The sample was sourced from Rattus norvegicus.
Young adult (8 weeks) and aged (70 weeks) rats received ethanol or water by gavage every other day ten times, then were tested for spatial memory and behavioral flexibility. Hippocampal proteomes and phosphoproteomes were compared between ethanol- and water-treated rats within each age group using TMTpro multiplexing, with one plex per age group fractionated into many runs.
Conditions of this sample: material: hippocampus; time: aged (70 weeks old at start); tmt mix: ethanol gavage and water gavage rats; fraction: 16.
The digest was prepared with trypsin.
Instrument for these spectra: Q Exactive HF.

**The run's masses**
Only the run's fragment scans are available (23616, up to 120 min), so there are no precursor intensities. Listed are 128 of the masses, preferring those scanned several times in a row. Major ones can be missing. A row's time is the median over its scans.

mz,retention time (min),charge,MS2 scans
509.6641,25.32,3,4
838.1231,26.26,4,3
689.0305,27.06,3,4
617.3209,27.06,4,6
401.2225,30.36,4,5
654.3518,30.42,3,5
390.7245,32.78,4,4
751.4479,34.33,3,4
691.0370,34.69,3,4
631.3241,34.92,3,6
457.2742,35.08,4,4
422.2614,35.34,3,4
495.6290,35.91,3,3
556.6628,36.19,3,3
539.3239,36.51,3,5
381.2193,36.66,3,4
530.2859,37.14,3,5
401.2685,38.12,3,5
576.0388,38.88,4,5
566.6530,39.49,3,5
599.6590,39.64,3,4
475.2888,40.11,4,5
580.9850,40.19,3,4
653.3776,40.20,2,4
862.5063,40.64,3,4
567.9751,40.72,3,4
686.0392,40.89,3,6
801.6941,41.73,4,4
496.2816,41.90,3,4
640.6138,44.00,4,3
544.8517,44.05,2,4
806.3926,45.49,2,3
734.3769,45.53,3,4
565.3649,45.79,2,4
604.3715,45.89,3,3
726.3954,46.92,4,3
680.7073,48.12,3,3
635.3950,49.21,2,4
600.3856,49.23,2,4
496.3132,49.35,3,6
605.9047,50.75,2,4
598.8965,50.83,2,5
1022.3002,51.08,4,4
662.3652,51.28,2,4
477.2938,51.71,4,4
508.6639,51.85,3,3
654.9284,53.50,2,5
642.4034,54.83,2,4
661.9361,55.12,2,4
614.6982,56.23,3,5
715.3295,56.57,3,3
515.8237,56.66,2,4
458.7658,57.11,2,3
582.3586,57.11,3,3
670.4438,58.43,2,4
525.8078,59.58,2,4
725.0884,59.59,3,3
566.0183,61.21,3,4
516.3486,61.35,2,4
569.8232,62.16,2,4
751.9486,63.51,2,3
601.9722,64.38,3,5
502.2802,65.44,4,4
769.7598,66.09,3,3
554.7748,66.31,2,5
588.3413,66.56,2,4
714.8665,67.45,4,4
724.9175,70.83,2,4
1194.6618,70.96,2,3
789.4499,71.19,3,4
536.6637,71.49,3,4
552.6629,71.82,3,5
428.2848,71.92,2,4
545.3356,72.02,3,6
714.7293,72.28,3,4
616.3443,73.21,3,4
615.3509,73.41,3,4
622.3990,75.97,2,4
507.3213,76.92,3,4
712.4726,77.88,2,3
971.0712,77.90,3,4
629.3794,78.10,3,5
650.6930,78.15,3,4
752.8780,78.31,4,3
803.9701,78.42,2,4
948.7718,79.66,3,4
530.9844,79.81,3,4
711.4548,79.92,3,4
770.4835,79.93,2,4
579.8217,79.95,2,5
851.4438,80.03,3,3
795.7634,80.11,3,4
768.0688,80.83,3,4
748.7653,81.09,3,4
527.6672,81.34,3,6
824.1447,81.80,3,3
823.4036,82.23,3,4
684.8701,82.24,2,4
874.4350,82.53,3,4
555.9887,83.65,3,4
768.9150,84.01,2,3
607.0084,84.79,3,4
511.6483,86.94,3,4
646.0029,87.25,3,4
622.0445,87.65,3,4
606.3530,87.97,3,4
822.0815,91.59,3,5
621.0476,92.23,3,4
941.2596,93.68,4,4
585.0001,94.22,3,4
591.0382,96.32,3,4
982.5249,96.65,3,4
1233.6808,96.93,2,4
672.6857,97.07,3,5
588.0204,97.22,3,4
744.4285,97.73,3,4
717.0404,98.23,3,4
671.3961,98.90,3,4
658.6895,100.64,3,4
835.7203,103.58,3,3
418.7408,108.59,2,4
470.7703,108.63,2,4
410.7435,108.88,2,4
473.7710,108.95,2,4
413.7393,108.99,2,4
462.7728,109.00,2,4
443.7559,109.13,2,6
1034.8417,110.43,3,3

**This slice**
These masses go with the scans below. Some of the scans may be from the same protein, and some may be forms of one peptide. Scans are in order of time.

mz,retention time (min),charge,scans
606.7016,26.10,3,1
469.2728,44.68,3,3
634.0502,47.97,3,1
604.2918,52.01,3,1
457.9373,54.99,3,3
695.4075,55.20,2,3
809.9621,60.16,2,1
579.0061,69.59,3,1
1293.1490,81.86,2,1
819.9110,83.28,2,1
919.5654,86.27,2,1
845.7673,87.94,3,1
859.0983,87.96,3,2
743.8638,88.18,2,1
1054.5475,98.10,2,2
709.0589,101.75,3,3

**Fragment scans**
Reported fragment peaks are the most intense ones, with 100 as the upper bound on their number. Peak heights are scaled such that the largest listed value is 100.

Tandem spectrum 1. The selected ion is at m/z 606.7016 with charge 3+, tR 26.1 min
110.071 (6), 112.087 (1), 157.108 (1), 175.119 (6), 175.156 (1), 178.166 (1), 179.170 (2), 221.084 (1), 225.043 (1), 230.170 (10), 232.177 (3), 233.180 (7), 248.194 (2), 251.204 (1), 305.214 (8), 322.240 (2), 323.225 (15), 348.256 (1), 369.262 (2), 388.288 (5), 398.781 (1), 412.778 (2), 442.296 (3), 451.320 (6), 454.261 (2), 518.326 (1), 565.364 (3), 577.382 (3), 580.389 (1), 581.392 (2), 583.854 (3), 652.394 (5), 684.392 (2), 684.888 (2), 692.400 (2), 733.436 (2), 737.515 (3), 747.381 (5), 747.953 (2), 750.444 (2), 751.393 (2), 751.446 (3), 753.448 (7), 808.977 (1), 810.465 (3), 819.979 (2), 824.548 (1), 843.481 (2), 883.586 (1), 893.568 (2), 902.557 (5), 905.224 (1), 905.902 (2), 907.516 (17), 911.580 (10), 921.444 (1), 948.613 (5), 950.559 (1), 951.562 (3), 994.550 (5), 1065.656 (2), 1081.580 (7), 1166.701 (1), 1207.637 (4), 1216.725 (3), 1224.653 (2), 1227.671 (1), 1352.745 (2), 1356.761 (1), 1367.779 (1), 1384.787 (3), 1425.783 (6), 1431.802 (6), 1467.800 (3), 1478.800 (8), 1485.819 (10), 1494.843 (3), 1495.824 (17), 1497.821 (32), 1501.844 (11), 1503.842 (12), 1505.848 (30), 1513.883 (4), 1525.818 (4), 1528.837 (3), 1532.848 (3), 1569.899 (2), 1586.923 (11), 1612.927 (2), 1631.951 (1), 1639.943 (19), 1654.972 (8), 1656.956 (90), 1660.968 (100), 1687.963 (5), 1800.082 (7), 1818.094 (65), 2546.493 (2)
Assignment: (+304.21)-K(+304.21)SSPGTSNK(+304.21) [90%]
Source protein: Ras GTPase-activating protein 1 (Rasa1, P50904)
Fragment matches: p = 1818.094; y6 = 907.516; b3 = 911.580; whole tag = 305.214; y4 = 753.448; y8 = 1081.580; y1 = 451.320; y3 = 652.394; y7 = 994.550; y5 = 810.465; y2 = 565.364; b1 = 737.515; b6^2 = 583.854; b5 = 1065.656; b3-18 = 893.568; b1^2 = 369.262; b2^2 = 412.778; b8^2 13C = 684.888; b8^2 = 684.392; y6^2 = 454.261; b6 = 1166.701; b2 = 824.548; a3 = 883.586; b8 = 1367.779

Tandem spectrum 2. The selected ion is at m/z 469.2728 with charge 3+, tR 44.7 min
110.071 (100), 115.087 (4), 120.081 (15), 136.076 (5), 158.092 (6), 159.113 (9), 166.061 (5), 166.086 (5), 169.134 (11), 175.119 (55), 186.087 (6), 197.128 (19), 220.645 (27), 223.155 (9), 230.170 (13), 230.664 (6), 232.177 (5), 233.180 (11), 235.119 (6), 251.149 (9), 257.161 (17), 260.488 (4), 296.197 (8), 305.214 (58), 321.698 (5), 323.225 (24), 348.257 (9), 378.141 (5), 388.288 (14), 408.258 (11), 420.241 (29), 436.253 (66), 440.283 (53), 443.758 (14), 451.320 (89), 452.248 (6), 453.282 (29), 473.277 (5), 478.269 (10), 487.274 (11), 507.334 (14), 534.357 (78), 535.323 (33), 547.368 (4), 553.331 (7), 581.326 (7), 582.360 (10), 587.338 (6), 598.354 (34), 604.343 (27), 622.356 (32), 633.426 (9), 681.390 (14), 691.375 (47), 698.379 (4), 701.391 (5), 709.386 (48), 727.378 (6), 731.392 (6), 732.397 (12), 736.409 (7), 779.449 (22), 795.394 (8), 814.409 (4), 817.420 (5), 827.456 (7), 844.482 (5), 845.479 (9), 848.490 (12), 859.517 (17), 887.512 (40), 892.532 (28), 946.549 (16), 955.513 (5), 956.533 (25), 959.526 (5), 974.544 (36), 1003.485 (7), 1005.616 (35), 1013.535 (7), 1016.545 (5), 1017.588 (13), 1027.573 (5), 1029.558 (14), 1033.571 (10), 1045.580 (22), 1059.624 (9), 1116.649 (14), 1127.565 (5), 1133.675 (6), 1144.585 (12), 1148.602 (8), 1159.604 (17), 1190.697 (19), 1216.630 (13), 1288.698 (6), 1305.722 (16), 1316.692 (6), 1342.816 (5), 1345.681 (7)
Assignment: (+304.21)-MVSSVM(+15.99)K(+304.21) [99%]
Source protein: Neuron-specific calcium-binding protein hippocalcin (Hpca, P84076) (or a close relative)
Fragment matches: y1 = 451.320; y2-64 = 534.357; b1 = 436.253; whole tag = 305.214; b4 = 709.386; b4-18 = 691.375; y2 = 598.354; b2 = 535.323; b3 = 622.356; b3-18 = 604.343; a4 = 681.390; a1 = 408.258; y3-64 = 633.426; y2-17 = 581.326

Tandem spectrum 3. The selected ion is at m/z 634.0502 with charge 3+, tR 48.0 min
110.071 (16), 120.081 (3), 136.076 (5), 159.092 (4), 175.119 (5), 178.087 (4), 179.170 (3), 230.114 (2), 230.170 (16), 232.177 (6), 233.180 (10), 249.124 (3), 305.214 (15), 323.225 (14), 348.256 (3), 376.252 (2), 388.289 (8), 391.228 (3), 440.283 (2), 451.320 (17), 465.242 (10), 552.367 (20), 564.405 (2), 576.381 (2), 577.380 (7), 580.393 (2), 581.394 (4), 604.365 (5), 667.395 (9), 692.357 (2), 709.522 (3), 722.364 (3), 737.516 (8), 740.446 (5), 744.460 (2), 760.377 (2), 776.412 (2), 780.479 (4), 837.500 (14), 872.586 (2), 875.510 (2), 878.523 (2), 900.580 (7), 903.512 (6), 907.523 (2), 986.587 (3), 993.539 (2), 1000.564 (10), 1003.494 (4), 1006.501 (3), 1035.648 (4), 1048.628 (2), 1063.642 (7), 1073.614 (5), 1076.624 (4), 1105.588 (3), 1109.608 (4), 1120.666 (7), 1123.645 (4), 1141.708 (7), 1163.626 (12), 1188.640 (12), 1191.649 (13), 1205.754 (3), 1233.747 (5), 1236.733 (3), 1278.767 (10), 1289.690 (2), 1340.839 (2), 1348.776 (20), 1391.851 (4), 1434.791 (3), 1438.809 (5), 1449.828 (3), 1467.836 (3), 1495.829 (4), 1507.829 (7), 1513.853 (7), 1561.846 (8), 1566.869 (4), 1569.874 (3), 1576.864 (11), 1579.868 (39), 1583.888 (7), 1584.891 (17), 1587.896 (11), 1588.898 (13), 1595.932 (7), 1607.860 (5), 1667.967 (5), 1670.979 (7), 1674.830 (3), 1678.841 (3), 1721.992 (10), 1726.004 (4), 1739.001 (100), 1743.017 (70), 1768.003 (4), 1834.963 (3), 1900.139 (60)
Assignment: (+304.21)-K(+304.21)YYGLDTK(+304.21) [99%]
Source protein: LRR binding FLII interacting protein 1 (Lrrfip1, A0ABK0M8G1)
Fragment matches: p = 1900.139; y2 = 552.367; b6 = 1348.776; y1 = 451.320; whole tag = 305.214; y5 = 837.500; y7 = 1163.626; y6 = 1000.564; y3 = 667.395; b1 = 737.516; b3 = 1063.642; b4 = 1120.666; b2 = 900.580; b5 = 1233.747; Imm-Y = 136.076; y4 = 780.479; a3 = 1035.648; a5 = 1205.754; a1 = 709.522; b7 = 1449.828; a2 = 872.586

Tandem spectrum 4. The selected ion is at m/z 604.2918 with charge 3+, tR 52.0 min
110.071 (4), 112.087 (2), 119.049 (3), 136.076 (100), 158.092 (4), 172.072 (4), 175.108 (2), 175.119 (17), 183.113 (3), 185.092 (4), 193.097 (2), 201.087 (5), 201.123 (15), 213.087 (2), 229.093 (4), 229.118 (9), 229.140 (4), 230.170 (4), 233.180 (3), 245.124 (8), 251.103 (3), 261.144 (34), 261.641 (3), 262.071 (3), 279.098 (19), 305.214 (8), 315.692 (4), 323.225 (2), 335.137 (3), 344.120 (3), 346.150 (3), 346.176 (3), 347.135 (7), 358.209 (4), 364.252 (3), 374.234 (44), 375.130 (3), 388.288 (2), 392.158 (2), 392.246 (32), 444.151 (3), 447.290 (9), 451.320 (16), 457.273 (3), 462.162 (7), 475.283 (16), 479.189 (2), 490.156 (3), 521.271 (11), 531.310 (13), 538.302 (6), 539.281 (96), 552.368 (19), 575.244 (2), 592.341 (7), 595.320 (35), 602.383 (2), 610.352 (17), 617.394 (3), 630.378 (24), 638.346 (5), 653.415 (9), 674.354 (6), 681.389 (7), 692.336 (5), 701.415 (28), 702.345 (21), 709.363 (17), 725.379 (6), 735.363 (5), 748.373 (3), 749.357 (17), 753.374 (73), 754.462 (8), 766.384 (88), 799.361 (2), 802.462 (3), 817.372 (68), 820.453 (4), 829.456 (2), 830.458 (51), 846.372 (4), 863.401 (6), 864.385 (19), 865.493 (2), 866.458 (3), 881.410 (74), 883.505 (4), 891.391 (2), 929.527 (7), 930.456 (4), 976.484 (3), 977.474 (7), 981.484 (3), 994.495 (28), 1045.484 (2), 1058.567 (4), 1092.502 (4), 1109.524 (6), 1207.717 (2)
Assignment: (+304.21)-SM(+15.99)YDLDGNGYISR [99%]
Source protein: Neuron-specific calcium-binding protein hippocalcin (Hpca, P84076) (or a close relative)
Fragment matches: Imm-Y = 136.076; b2 = 539.281; y7 = 766.384; y8 = 881.410; b4-64 = 753.374; b4 = 817.372; y5 = 595.320; b1 = 392.246; y9 = 994.495; b3 = 702.345; y8-17 = 864.385; internal YD = 279.098; y1 = 175.119; y6 = 709.363; y7-17 = 749.357; b2-64 = 475.283; internal IS = 201.123; b2-18 = 521.271; internal DL = 229.118; whole tag = 305.214; y2-17 = 245.124; y9-17 = 977.474; y8-18 = 863.401; y4 = 538.302; a3 = 674.354; y10 = 1109.524; y6-17 = 692.336; b3-64 = 638.346; y1-17 = 158.092; b5 = 930.456; y10-17 = 1092.502; y3-17 = 358.209; internal GN = 172.072; internal GNG = 229.093; a1 = 364.252; internal DGNG = 344.120; internal NGY = 335.137; internal IS-18 = 183.113; y6-18^2 = 346.176; internal YD-28 = 251.103; b5-64 = 866.458; y9-18 = 976.484; y7-18 = 748.373; b6-64 = 981.484; internal GNGY = 392.158; Imm-R-17 = 112.087; b4-18 = 799.361; b6 = 1045.484

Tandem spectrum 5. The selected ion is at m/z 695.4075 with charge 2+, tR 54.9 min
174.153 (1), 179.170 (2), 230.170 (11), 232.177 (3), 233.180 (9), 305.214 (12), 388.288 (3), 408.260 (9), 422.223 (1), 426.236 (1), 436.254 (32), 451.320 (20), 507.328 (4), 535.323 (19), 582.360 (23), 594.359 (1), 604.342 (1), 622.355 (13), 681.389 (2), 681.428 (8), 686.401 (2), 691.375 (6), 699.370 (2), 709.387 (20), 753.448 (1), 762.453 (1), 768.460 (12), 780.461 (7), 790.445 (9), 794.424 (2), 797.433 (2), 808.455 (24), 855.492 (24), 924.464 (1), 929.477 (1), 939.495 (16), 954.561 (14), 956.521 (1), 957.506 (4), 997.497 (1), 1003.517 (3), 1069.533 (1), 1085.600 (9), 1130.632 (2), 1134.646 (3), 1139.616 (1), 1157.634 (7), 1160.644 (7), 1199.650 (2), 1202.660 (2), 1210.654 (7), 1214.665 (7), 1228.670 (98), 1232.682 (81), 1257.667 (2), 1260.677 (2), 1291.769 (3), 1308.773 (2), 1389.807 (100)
Against scan 2, the neutral mass is about 16.00 Da lighter. Shared peaks include scan 2's b1, b2, b3, b4 and y1. Moved by the same mass: that scan's y2 to 582.360.
Assignment: (+304.21)-MVSSVMK(+304.21) [99%]
Source protein: Neuron-specific calcium-binding protein hippocalcin (Hpca, P84076) (or a close relative)
Fragment matches: p = 1389.807; b1 = 436.254; y5 = 855.492; b5 = 808.455; y2 = 582.360; y1 = 451.320; b4 = 709.387; b2 = 535.323; b6 = 939.495; y6 = 954.561; b3 = 622.355; whole tag = 305.214; y4 = 768.460; a1 = 408.260; b5-18 = 790.445; y3 = 681.428; a5 = 780.461; b4-18 = 691.375; a2 = 507.328; p-18^2 = 686.401; a4 = 681.389; b3-18 = 604.342; a3 = 594.359

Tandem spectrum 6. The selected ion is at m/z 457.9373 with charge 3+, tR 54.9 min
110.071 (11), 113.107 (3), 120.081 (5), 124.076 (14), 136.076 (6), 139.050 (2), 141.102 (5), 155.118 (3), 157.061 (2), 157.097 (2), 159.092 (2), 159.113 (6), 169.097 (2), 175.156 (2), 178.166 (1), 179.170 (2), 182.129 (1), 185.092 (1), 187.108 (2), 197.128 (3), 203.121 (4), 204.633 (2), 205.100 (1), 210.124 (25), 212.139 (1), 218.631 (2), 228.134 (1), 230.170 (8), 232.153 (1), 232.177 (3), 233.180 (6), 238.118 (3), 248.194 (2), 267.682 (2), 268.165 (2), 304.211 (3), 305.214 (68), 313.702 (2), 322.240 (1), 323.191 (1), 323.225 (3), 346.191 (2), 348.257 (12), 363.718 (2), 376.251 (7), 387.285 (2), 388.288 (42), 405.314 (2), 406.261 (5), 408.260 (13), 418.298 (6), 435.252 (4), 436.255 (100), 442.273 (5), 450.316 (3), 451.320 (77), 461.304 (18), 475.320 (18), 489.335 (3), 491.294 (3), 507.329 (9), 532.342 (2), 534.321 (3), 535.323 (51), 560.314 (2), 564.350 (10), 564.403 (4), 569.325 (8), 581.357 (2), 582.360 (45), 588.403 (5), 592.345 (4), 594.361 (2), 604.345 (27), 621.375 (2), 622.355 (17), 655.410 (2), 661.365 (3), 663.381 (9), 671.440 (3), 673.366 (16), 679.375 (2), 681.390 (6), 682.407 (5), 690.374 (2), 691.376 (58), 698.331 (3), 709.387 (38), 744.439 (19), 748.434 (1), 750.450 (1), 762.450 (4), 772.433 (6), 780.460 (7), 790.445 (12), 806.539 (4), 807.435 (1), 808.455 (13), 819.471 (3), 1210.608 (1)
Assignment: none found

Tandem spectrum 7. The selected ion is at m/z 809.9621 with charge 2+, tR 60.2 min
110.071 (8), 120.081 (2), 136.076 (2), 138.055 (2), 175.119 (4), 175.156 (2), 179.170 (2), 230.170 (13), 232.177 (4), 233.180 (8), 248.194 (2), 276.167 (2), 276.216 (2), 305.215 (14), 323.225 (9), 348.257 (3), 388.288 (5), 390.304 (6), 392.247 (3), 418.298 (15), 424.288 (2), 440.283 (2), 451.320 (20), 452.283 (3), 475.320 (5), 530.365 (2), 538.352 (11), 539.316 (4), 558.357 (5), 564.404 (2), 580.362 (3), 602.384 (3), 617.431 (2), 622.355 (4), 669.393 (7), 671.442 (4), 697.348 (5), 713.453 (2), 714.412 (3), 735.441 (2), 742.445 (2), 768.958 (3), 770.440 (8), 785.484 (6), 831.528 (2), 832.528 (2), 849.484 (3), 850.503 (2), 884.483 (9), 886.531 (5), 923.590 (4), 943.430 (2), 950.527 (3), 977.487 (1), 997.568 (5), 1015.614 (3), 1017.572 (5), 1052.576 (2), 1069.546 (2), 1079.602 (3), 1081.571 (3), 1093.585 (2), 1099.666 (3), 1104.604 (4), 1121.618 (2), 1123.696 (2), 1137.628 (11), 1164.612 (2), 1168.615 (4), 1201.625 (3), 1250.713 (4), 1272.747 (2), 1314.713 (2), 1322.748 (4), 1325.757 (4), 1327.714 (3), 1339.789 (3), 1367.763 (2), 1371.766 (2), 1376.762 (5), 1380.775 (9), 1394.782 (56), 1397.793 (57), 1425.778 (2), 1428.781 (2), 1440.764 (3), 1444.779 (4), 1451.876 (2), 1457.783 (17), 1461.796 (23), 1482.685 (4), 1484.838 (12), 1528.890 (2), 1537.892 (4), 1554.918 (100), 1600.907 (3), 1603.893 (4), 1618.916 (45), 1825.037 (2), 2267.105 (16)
Assignment: (+304.21)-LGM(+15.99)LNTMSK(+304.21) [99%]
Source protein: Endophilin-A3 (Sh3gl3, O35180)
Fragment matches: p = 1618.916; y1 = 451.320; b1 = 418.298; whole tag = 305.215; y8-64 = 1137.628; y2 = 538.352; y5 = 884.483; y4 = 770.440; y3 = 669.393; a1 = 390.304; b5-64 = 785.484; y6 = 997.568; b6-64 = 886.531; b2 = 475.320; b3-64 = 558.357; b7-64 = 1017.572; b4-64 = 671.442; b3 = 622.355; b8-64 = 1104.604; y8 = 1201.625; b5 = 849.484; b6 = 950.527; b7 = 1081.571; b4 = 735.441

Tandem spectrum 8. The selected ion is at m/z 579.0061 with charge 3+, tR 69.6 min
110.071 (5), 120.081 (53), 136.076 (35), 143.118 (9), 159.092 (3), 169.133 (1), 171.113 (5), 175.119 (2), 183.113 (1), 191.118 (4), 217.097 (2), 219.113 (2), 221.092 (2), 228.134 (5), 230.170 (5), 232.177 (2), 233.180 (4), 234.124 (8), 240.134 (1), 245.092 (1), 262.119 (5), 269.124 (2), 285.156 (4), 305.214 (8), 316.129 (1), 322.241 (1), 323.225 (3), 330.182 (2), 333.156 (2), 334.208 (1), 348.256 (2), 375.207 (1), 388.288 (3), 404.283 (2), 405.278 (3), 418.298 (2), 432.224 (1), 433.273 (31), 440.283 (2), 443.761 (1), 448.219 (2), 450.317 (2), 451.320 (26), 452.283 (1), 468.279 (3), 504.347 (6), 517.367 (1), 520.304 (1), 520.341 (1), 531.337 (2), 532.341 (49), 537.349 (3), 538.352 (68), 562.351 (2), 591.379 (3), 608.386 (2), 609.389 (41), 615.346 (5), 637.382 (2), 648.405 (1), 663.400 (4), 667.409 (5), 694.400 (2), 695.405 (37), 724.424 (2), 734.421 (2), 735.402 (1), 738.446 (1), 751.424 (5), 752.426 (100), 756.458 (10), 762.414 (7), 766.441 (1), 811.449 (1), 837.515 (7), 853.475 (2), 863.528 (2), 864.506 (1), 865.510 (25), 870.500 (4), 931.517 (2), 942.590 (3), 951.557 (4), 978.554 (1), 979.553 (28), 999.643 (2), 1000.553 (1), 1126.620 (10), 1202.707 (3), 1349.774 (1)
Assignment: (+304.21)-QVYGLNFASK(+304.21) [99%]
Source protein: Ena/VASP-like protein (Evl, O08719)
Fragment matches: b4 = 752.426; y2 = 538.352; Imm-F = 120.081; b2 = 532.341; y3 = 609.389; b3 = 695.405; Imm-Y = 136.076; b1 = 433.273; b6 = 979.553; y1 = 451.320; b5 = 865.510; b7 = 1126.620; y4 = 756.458; internal GL-28 = 143.118; internal NF-28 = 234.124; whole tag = 305.214; a5 = 837.515; a2 = 504.347; internal GL = 171.113; internal NF = 262.119; a3 = 667.409; internal LN = 228.134; a6 = 951.557; y5 = 870.500; internal FA-28 = 191.118; internal GLN = 285.156; a1 = 405.278; y3-18 = 591.379; internal FA = 219.113; internal YG = 221.092; y5-17 = 853.475; internal YGLN = 448.219; b4-18 = 734.421; internal NFA = 333.156; internal GLNF = 432.224; y2-18 = 520.341; y4-18 = 738.446; b4-17 = 735.402

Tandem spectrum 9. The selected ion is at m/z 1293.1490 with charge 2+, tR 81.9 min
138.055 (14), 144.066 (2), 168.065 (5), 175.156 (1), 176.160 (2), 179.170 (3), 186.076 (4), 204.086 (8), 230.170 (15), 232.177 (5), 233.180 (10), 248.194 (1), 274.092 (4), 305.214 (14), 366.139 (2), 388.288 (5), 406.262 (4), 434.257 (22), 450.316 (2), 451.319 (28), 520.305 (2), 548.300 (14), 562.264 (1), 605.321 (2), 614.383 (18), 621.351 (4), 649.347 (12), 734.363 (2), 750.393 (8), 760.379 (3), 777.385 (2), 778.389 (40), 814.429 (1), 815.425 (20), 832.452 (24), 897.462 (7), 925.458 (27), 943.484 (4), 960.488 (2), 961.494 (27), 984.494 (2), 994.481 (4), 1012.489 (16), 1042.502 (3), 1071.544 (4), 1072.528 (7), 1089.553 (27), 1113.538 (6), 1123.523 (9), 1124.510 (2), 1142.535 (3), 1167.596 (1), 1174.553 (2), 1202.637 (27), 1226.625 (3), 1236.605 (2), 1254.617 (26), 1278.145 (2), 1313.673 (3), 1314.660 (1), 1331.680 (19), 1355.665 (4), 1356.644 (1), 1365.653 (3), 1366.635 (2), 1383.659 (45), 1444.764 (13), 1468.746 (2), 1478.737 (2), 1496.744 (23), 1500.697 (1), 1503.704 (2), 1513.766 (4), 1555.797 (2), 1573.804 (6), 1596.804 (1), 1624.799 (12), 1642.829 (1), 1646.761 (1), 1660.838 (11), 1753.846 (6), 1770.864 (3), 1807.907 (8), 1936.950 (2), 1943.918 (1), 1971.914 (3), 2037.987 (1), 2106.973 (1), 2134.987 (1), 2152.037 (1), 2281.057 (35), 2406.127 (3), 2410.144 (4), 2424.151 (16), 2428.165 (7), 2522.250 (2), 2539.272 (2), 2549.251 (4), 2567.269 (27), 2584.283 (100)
Assignment: (+304.21)-ENTEFSELELQEW(+31.99)YK(+304.21) [90%]
Source protein: Neuron-specific calcium-binding protein hippocalcin (Hpca, P84076)
Fragment matches: b9 = 1383.659; b4 = 778.389; y1 = 451.319; y4 = 961.494; y5 = 1089.553; y6 = 1202.637; b5 = 925.458; b8 = 1254.617; y3 = 832.452; b10 = 1496.744; b1 = 434.257; y3-17 = 815.425; y7 = 1331.680; y2 = 614.383; b6 = 1012.489; b2 = 548.300; whole tag = 305.214; y8 = 1444.764; b11 = 1624.799; b3 = 649.347; y10 = 1660.838; b7-18 = 1123.523; y11 = 1807.907; a4 = 750.393; a5 = 897.462; y5-17 = 1072.528; b12 = 1753.846; y9 = 1573.804; y4-18 = 943.484; a3 = 621.351; a1 = 406.262; b6-18 = 994.481; a9 = 1355.665; y5-18 = 1071.544; y7-18 = 1313.673; a8 = 1226.625; b4-18 = 760.379; b13 = 1971.914; b9-18 = 1365.653; b7-17 = 1124.510; y9-18 = 1555.797; b8-18 = 1236.605; b9-17 = 1366.635; a2 = 520.305; a6 = 984.494; y12 = 1936.950; b10-18 = 1478.737; a10 = 1468.746; b14 = 2134.987; y10-18 = 1642.829; a14 = 2106.973; y7-17 = 1314.660; y13 = 2037.987; a11 = 1596.804; a13 = 1943.918; y14 = 2152.037

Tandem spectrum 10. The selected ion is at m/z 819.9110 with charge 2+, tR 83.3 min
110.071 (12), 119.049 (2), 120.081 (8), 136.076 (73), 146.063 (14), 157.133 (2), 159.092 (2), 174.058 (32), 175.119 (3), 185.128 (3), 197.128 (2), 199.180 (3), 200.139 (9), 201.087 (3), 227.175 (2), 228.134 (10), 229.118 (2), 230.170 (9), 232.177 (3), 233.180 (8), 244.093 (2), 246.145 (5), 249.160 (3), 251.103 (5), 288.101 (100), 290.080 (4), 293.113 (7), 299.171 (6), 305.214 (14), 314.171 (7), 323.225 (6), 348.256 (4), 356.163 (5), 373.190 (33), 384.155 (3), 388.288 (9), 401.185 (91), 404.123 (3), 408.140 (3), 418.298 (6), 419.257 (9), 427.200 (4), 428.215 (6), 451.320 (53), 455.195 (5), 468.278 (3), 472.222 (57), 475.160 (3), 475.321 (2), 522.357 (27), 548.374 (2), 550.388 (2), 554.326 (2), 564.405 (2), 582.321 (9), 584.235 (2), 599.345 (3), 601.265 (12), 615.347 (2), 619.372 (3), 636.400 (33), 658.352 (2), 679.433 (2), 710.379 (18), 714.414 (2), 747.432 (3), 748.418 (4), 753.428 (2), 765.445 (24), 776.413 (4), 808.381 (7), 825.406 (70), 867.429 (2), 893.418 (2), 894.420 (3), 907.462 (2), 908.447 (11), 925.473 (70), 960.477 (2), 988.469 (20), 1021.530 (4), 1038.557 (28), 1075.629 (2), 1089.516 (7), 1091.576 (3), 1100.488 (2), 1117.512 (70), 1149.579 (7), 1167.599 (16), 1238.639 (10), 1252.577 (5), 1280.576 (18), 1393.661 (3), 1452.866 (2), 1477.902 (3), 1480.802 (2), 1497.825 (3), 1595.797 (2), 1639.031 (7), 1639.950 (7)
Assignment: (+42.01)-MNLAEIC(+57.02)ENAK(+304.21) [99%]
Source protein: Katanin p60 ATPase-containing subunit A-like 1 (Katnal1, Q5XIK7)
Fragment matches: b2 = 288.101; b3 = 401.185; y5 = 925.473; b4 = 472.222; y1 = 451.320; y3 = 636.400; a3 = 373.190; b1 = 174.058; y6 = 1038.557; y2 = 522.357; y4 = 765.445; y7 = 1167.599; whole tag = 305.214; a1 = 146.063; b5 = 601.265; y5-17 = 908.447; internal NL = 228.134; y8 = 1238.639; internal NL-28 = 200.139; y7-18 = 1149.579; internal LAE = 314.171; internal NLAE = 428.215; internal NLA = 299.171; b4-17 = 455.195; y6-17 = 1021.530; internal C(+57.02)E = 290.080; y4-17 = 748.418; y3-17 = 619.372; internal AE = 201.087; internal C(+57.02)EN = 404.123; b3-17 = 384.155; y4-18 = 747.432; internal LA = 185.128; internal C(+57.02)ENA = 475.160; y5-18 = 907.462; b5-17 = 584.235; internal LA-28 = 157.133; internal EN = 244.093

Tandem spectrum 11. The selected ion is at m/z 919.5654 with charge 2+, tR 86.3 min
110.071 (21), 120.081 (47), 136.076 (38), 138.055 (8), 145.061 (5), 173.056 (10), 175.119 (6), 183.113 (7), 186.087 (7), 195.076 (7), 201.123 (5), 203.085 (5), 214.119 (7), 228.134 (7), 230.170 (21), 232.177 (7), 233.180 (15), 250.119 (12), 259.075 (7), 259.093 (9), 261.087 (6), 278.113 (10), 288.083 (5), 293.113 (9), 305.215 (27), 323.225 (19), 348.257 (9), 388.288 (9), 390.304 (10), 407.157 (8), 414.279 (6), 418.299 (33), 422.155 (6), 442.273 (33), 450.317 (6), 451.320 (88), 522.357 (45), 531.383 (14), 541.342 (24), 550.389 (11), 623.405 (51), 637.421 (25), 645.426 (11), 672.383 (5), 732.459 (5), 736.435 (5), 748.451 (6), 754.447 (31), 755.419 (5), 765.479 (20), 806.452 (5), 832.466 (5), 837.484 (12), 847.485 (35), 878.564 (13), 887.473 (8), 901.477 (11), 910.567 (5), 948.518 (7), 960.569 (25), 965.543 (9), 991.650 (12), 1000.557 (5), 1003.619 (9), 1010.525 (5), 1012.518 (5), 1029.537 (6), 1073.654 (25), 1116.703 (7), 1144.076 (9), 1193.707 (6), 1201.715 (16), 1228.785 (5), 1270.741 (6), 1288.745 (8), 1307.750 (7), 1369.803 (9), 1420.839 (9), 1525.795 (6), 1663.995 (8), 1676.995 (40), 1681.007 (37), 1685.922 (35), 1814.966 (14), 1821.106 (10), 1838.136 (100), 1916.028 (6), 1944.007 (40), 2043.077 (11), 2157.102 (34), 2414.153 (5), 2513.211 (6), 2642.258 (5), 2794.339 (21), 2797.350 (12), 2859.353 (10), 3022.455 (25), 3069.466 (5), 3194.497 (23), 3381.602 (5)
Assignment: (+304.21)-LLNSDLLQSVK(+304.21) [99%]
Source protein: Ras homolog gene family member T1 (Rhot1, A0A0G2K777)
Fragment matches: p = 1838.136; y1 = 451.320; b5 = 847.485; b1 = 418.299; whole tag = 305.215; b6 = 960.569; y3 = 637.421; b7 = 1073.654; y4 = 765.479; b8 = 1201.715; b2 = 531.383; y5 = 878.564; y6 = 991.650; y2 = 550.389; b3 = 645.426; a1 = 390.304; y10 = 1420.839; b10-18 = 1369.803; b9 = 1288.745; y9 = 1307.750; y4-17 = 748.451; y8 = 1193.707; b9-18 = 1270.741; p-18^2 = 910.567; b4 = 732.459

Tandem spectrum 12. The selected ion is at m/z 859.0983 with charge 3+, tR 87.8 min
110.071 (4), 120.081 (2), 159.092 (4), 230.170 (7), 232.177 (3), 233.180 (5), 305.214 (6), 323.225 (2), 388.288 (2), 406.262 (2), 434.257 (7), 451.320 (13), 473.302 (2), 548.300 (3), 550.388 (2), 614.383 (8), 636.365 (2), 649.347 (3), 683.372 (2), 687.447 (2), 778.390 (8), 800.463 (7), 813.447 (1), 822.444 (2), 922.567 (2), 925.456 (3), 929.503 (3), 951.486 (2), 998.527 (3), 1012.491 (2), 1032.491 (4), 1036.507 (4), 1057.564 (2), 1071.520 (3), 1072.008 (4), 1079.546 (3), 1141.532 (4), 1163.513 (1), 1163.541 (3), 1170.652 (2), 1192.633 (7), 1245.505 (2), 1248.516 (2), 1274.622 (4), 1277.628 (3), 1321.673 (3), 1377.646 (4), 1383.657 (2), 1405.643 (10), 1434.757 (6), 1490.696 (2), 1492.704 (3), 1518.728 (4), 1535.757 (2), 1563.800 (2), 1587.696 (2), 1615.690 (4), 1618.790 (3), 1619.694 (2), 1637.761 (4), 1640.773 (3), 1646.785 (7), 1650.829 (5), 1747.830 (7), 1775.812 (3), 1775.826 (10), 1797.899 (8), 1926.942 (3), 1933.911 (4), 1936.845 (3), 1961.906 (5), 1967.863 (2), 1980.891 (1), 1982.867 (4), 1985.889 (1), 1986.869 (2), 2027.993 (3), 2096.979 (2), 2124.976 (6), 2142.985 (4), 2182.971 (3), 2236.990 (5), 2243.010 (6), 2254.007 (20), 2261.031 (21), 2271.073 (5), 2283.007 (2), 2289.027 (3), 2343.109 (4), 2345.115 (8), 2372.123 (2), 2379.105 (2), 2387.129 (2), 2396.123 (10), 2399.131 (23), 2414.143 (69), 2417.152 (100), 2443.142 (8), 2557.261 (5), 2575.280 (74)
Relative to scan 9, this peptide measures about 10.01 Da lighter. Shared peaks include that scan's b1, b2, b3, b4, b5, b6, y1 and y2. Moved by the same mass: that scan's b13 to 1961.906, b14 to 2124.976, y7 to 1321.673, y8 to 1434.757, y9 to 1563.800.
Assignment: (+304.21)-ENTEFSELELQEWYK(+304.21) and a sodium ion in place of a proton (+21.982 Da), position not fixed by the fragments [90%]
Source protein: Neuron-specific calcium-binding protein hippocalcin (Hpca, P84076)
Fragment matches: p = 2575.280; y1 = 451.320; b12 = 1775.826; b9 = 1405.643; y2 = 614.383; b4 = 778.390; y11 = 1797.899; y3 = 800.463; b11 = 1646.785; b1 = 434.257; a12 = 1747.830; y8 = 1434.757; b14 = 2124.976; whole tag = 305.214; b13 = 1961.906; y10 = 1650.829; Imm-W = 159.092; b7 = 1141.532; a13 = 1933.911; a9 = 1377.646; b10 = 1518.728; a11 = 1618.790; y14^2 = 1071.520; y13 = 2027.993; b5 = 925.456; y4 = 929.503; y7 = 1321.673; b3 = 649.347; y12 = 1926.942; b2 = 548.300; y6 = 1170.652; Imm-F = 120.081; a1 = 406.262; y5 = 1057.564; b6 = 1012.491; a14 = 2096.979; y9 = 1563.800

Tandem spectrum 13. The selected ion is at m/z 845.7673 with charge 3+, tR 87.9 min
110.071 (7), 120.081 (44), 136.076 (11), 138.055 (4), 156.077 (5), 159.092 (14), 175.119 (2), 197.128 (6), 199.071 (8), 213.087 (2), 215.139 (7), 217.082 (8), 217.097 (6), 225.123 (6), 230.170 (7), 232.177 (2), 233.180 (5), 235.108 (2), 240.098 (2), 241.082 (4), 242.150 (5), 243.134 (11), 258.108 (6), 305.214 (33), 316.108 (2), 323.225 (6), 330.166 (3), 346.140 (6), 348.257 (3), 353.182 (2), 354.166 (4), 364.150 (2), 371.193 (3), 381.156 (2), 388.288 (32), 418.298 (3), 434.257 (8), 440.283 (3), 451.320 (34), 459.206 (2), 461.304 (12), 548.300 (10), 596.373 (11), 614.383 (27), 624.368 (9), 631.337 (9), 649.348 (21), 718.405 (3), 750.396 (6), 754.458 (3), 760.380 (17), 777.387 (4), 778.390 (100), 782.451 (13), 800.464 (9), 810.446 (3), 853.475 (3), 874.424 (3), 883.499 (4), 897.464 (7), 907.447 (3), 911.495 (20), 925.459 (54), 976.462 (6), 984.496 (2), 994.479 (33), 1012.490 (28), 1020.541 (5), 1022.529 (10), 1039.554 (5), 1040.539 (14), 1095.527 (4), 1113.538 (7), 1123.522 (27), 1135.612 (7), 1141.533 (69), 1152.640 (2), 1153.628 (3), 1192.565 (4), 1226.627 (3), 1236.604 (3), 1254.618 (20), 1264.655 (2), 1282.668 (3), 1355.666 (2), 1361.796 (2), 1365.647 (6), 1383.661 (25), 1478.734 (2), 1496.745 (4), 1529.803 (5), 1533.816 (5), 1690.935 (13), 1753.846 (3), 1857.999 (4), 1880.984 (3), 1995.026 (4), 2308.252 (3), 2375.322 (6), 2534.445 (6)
Against scan 12, this peptide measures about 39.99 Da lighter. Recurring here: scan 12's b3, b4, b5, b6, b7, y1, y2 and y3.
Assignment: (+304.21)-ENTEFSELELQE(-18.01)WYK(+304.21) [80%]
Source protein: Neuron-specific calcium-binding protein hippocalcin (Hpca, P84076), if the peptide is right
Fragment matches: b4 = 778.390; b7 = 1141.533; b5 = 925.459; Imm-F = 120.081; y1 = 451.320; b6-18 = 994.479; whole tag = 305.214; b6 = 1012.490; y2 = 614.383; b7-18 = 1123.522; b9 = 1383.661; b3 = 649.348; b8 = 1254.618; y4 = 911.495; b4-18 = 760.380; Imm-W = 159.092; y3-18 = 782.451; Imm-Y = 136.076; y2-18 = 596.373; internal EL = 243.134; b2 = 548.300; y5-17 = 1022.529; b3-18 = 631.337; y3 = 800.464; b1 = 434.257; internal SE = 217.082; internal SE-18 = 199.071; a7 = 1113.538; a5 = 897.464; y6-17 = 1135.612; internal EL-28 = 215.139; b9-18 = 1365.647; internal FS-18 = 217.097; internal EL-18 = 225.123; internal EFS-18 = 346.140; a4 = 750.396; internal LQ = 242.150; y5 = 1039.554; b10 = 1496.745; b5-18 = 907.447; b8-18 = 1236.604; internal ELQ = 371.193; internal SEL = 330.166; a8 = 1226.627; internal FS = 235.108; internal LQE(-18.01) = 353.182; y6 = 1152.640; a6 = 984.496; internal EFS = 364.150; y7-17 = 1264.655; a9 = 1355.666; b10-18 = 1478.734; internal SELE = 459.206; internal QE(-18.01) = 240.098

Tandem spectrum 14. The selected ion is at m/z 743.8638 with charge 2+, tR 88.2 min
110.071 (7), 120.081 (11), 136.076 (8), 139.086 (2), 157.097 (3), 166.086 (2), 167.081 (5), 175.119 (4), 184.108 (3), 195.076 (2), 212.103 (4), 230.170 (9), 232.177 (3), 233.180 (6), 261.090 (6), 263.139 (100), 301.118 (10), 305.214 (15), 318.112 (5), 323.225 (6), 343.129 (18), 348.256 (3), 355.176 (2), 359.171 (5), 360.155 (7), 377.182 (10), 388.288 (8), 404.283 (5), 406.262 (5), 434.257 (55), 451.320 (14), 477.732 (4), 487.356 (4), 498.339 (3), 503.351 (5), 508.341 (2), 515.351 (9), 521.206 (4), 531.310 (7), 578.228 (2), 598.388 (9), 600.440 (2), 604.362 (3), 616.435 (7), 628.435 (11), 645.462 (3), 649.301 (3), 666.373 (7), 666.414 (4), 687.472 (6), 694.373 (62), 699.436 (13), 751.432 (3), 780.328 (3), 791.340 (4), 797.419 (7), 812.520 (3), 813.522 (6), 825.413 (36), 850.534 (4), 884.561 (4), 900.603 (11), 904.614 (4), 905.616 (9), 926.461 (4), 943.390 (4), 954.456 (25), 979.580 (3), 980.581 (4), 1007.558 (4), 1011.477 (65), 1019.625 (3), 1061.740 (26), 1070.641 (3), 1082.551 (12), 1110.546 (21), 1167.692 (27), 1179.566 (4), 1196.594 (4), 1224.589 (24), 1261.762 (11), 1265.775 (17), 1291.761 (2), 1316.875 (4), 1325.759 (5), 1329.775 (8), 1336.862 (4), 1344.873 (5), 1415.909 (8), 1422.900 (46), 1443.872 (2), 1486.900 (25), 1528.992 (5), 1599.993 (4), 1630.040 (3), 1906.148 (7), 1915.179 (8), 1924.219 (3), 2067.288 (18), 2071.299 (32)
Assignment: (+304.21)-EPYMEGVNPF [99%]
Source protein: Ras GTPase-activating protein 1 (Rasa1, P50904)
Fragment matches: y2 = 263.139; b6 = 1011.477; b3 = 694.373; b1 = 434.257; b4 = 825.413; b5 = 954.456; b8 = 1224.589; b7 = 1110.546; whole tag = 305.214; a7 = 1082.551; Imm-F = 120.081; y3 = 377.182; Imm-Y = 136.076; a4 = 797.419; y3-17 = 360.155; a3 = 666.373; b2 = 531.310; internal ME = 261.090; y3-18 = 359.171; a1 = 406.262; internal MEG = 318.112; internal NP = 212.103; a8 = 1196.594; a5 = 926.461; internal PYME = 521.206; internal NP-28 = 184.108; internal GV = 157.097; y1 = 166.086; internal PYMEG = 578.228

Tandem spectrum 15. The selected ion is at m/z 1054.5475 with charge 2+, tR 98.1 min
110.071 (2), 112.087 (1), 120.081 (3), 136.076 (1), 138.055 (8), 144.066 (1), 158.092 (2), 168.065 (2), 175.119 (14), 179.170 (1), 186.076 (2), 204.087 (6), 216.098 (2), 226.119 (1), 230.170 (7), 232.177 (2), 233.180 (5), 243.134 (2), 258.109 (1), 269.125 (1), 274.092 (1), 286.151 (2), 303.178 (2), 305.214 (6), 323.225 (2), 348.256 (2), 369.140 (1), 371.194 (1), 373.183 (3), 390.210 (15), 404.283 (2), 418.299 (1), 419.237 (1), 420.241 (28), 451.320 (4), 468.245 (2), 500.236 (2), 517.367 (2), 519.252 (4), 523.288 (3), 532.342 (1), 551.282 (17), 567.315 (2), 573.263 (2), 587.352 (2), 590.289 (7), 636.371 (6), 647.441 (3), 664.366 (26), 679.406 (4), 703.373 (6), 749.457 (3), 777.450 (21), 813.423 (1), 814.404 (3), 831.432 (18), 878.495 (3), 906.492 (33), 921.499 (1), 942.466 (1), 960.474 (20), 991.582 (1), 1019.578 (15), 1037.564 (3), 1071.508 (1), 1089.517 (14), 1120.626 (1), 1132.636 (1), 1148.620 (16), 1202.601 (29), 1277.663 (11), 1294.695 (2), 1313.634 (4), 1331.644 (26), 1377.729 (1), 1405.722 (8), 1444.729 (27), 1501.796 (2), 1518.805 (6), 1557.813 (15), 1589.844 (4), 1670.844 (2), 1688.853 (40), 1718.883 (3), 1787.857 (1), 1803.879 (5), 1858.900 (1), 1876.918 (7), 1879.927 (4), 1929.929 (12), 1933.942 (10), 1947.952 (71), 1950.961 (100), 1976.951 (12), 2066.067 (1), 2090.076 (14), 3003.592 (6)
Assignment: (+304.21)-DMLLELEEQLAESQR [99%]
Source protein: LRR binding FLII interacting protein 1 (Lrrfip1, A0ABK0M8G1)
Fragment matches: y14 = 1688.853; b5 = 906.492; y10 = 1202.601; b1 = 420.241; y12 = 1444.729; y11 = 1331.644; b3 = 664.366; b4 = 777.450; y8 = 960.474; y7 = 831.432; b2 = 551.282; b7 = 1148.620; y13 = 1557.813; b6 = 1019.578; y3 = 390.210; y9 = 1089.517; y1 = 175.119; b8 = 1277.663; b9 = 1405.722; y5 = 590.289; a3 = 636.371; b10 = 1518.805; y6 = 703.373; whole tag = 305.214; y11-18 = 1313.634; y4 = 519.252; b11 = 1589.844; a2 = 523.288; y7-17 = 814.404; a4 = 749.457; b12 = 1718.883; y3-17 = 373.183; a5 = 878.495; internal LE = 243.134; y2 = 303.178; y14-18 = 1670.844; internal SQ = 216.098; internal LEEQ = 500.236; y1-17 = 158.092; y2-17 = 286.151; y5-17 = 573.263; Imm-R-17 = 112.087; a9 = 1377.729; internal EQ = 258.109; y9-18 = 1071.508; a7 = 1120.626; internal EQL = 371.194; y8-18 = 942.466; a6 = 991.582; y7-18 = 813.423

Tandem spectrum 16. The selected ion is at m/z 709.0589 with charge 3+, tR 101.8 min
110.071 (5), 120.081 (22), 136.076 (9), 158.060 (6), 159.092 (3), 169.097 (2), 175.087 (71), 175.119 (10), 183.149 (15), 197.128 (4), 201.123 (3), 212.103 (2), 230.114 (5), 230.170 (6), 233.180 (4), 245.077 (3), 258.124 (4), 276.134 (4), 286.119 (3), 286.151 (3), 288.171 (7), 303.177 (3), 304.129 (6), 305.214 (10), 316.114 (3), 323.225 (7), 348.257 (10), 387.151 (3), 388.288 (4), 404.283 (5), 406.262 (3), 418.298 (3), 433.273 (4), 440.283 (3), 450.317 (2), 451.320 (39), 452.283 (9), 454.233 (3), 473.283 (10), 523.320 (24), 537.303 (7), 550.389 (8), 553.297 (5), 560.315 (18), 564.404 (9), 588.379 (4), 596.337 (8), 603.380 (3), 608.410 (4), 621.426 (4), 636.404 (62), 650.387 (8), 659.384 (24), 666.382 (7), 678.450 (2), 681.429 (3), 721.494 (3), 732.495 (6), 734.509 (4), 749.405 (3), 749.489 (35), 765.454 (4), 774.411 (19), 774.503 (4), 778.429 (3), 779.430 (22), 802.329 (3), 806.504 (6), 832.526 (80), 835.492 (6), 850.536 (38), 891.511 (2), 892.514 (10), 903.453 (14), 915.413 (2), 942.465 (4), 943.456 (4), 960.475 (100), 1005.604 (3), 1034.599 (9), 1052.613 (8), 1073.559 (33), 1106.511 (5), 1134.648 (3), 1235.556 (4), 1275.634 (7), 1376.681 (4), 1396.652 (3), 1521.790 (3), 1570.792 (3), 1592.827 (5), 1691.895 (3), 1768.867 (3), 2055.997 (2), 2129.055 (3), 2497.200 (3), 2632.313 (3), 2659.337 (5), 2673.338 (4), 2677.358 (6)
Assignment: (+304.21)-FALITW(+15.99)IGEDVSGLQR [90%]
Source protein: Coactosin-like protein (Cotl1, B0BNA5)
Fragment matches: y9 = 960.475; b5-18 = 832.526; b3 = 636.404; b5 = 850.536; b4 = 749.489; y10 = 1073.559; b2 = 523.320; y6 = 659.384; Imm-F = 120.081; y7 = 774.411; y5 = 560.315; y8 = 903.453; whole tag = 305.214; y1 = 175.119; y4 = 473.283; b1 = 452.283; b6-18 = 1034.599; b6 = 1052.613; y11 = 1275.634; internal TW(+15.99) = 304.129; a3 = 608.410; internal TW(+15.99)-28 = 276.134; y9-18 = 942.465; y12 = 1376.681; y9-17 = 943.456; internal TW(+15.99)-18 = 286.119; y2-17 = 286.151; y2 = 303.177; a4 = 721.494; Imm-W = 159.092; b13-18 = 1691.895; internal ED = 245.077

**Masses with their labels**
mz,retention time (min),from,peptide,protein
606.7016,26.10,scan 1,(+304.21)-K(+304.21)SSPGTSNK(+304.21),Rasa1
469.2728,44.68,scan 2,(+304.21)-MVSSVM(+15.99)K(+304.21),Hpca (or a close relative)
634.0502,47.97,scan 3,(+304.21)-K(+304.21)YYGLDTK(+304.21),Lrrfip1
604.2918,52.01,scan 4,(+304.21)-SM(+15.99)YDLDGNGYISR,Hpca (or a close relative)
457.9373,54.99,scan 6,no label,-
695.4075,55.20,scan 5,(+304.21)-MVSSVMK(+304.21),Hpca (or a close relative)
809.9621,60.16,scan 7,(+304.21)-LGM(+15.99)LNTMSK(+304.21),Sh3gl3
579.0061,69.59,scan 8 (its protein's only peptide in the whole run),(+304.21)-QVYGLNFASK(+304.21),Evl (rests on one peptide)
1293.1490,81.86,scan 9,(+304.21)-ENTEFSELELQEW(+31.99)YK(+304.21),Hpca
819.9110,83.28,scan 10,(+42.01)-MNLAEIC(+57.02)ENAK(+304.21),Katnal1
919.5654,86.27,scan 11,(+304.21)-LLNSDLLQSVK(+304.21),Rhot1
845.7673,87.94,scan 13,(+304.21)-ENTEFSELELQE(-18.01)WYK(+304.21) (uncertain),"Hpca, if the peptide is right"
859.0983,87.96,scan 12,"(+304.21)-ENTEFSELELQEWYK(+304.21) and a sodium ion in place of a proton (+21.982 Da), position not fixed by the fragments",Hpca
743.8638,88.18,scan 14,(+304.21)-EPYMEGVNPF,Rasa1
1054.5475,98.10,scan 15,(+304.21)-DMLLELEEQLAESQR,Lrrfip1
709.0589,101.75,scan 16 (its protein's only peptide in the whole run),(+304.21)-FALITW(+15.99)IGEDVSGLQR,Cotl1 (rests on one peptide)

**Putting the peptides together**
- Scans 1 and 14: 2 peptides of Ras GTPase-activating protein 1 (Rasa1, P50904). These scans cover residues 571-579 and 941-950 of its 1038 residues.
- Scans 2, 4, 5, 9 and 12: 3 peptides of Neuron-specific calcium-binding protein hippocalcin (Hpca, P84076). These scans cover residues 18-32, 106-118 and 131-137 of its 193 residues. 2 of the peptides could also come from a close relative. Scan 13 may belong here too.
- Scans 3 and 15: 2 peptides of LRR binding FLII interacting protein 1 (Lrrfip1, A0ABK0M8G1). These scans cover residues 68-75 and 373-387 of its 1032 residues.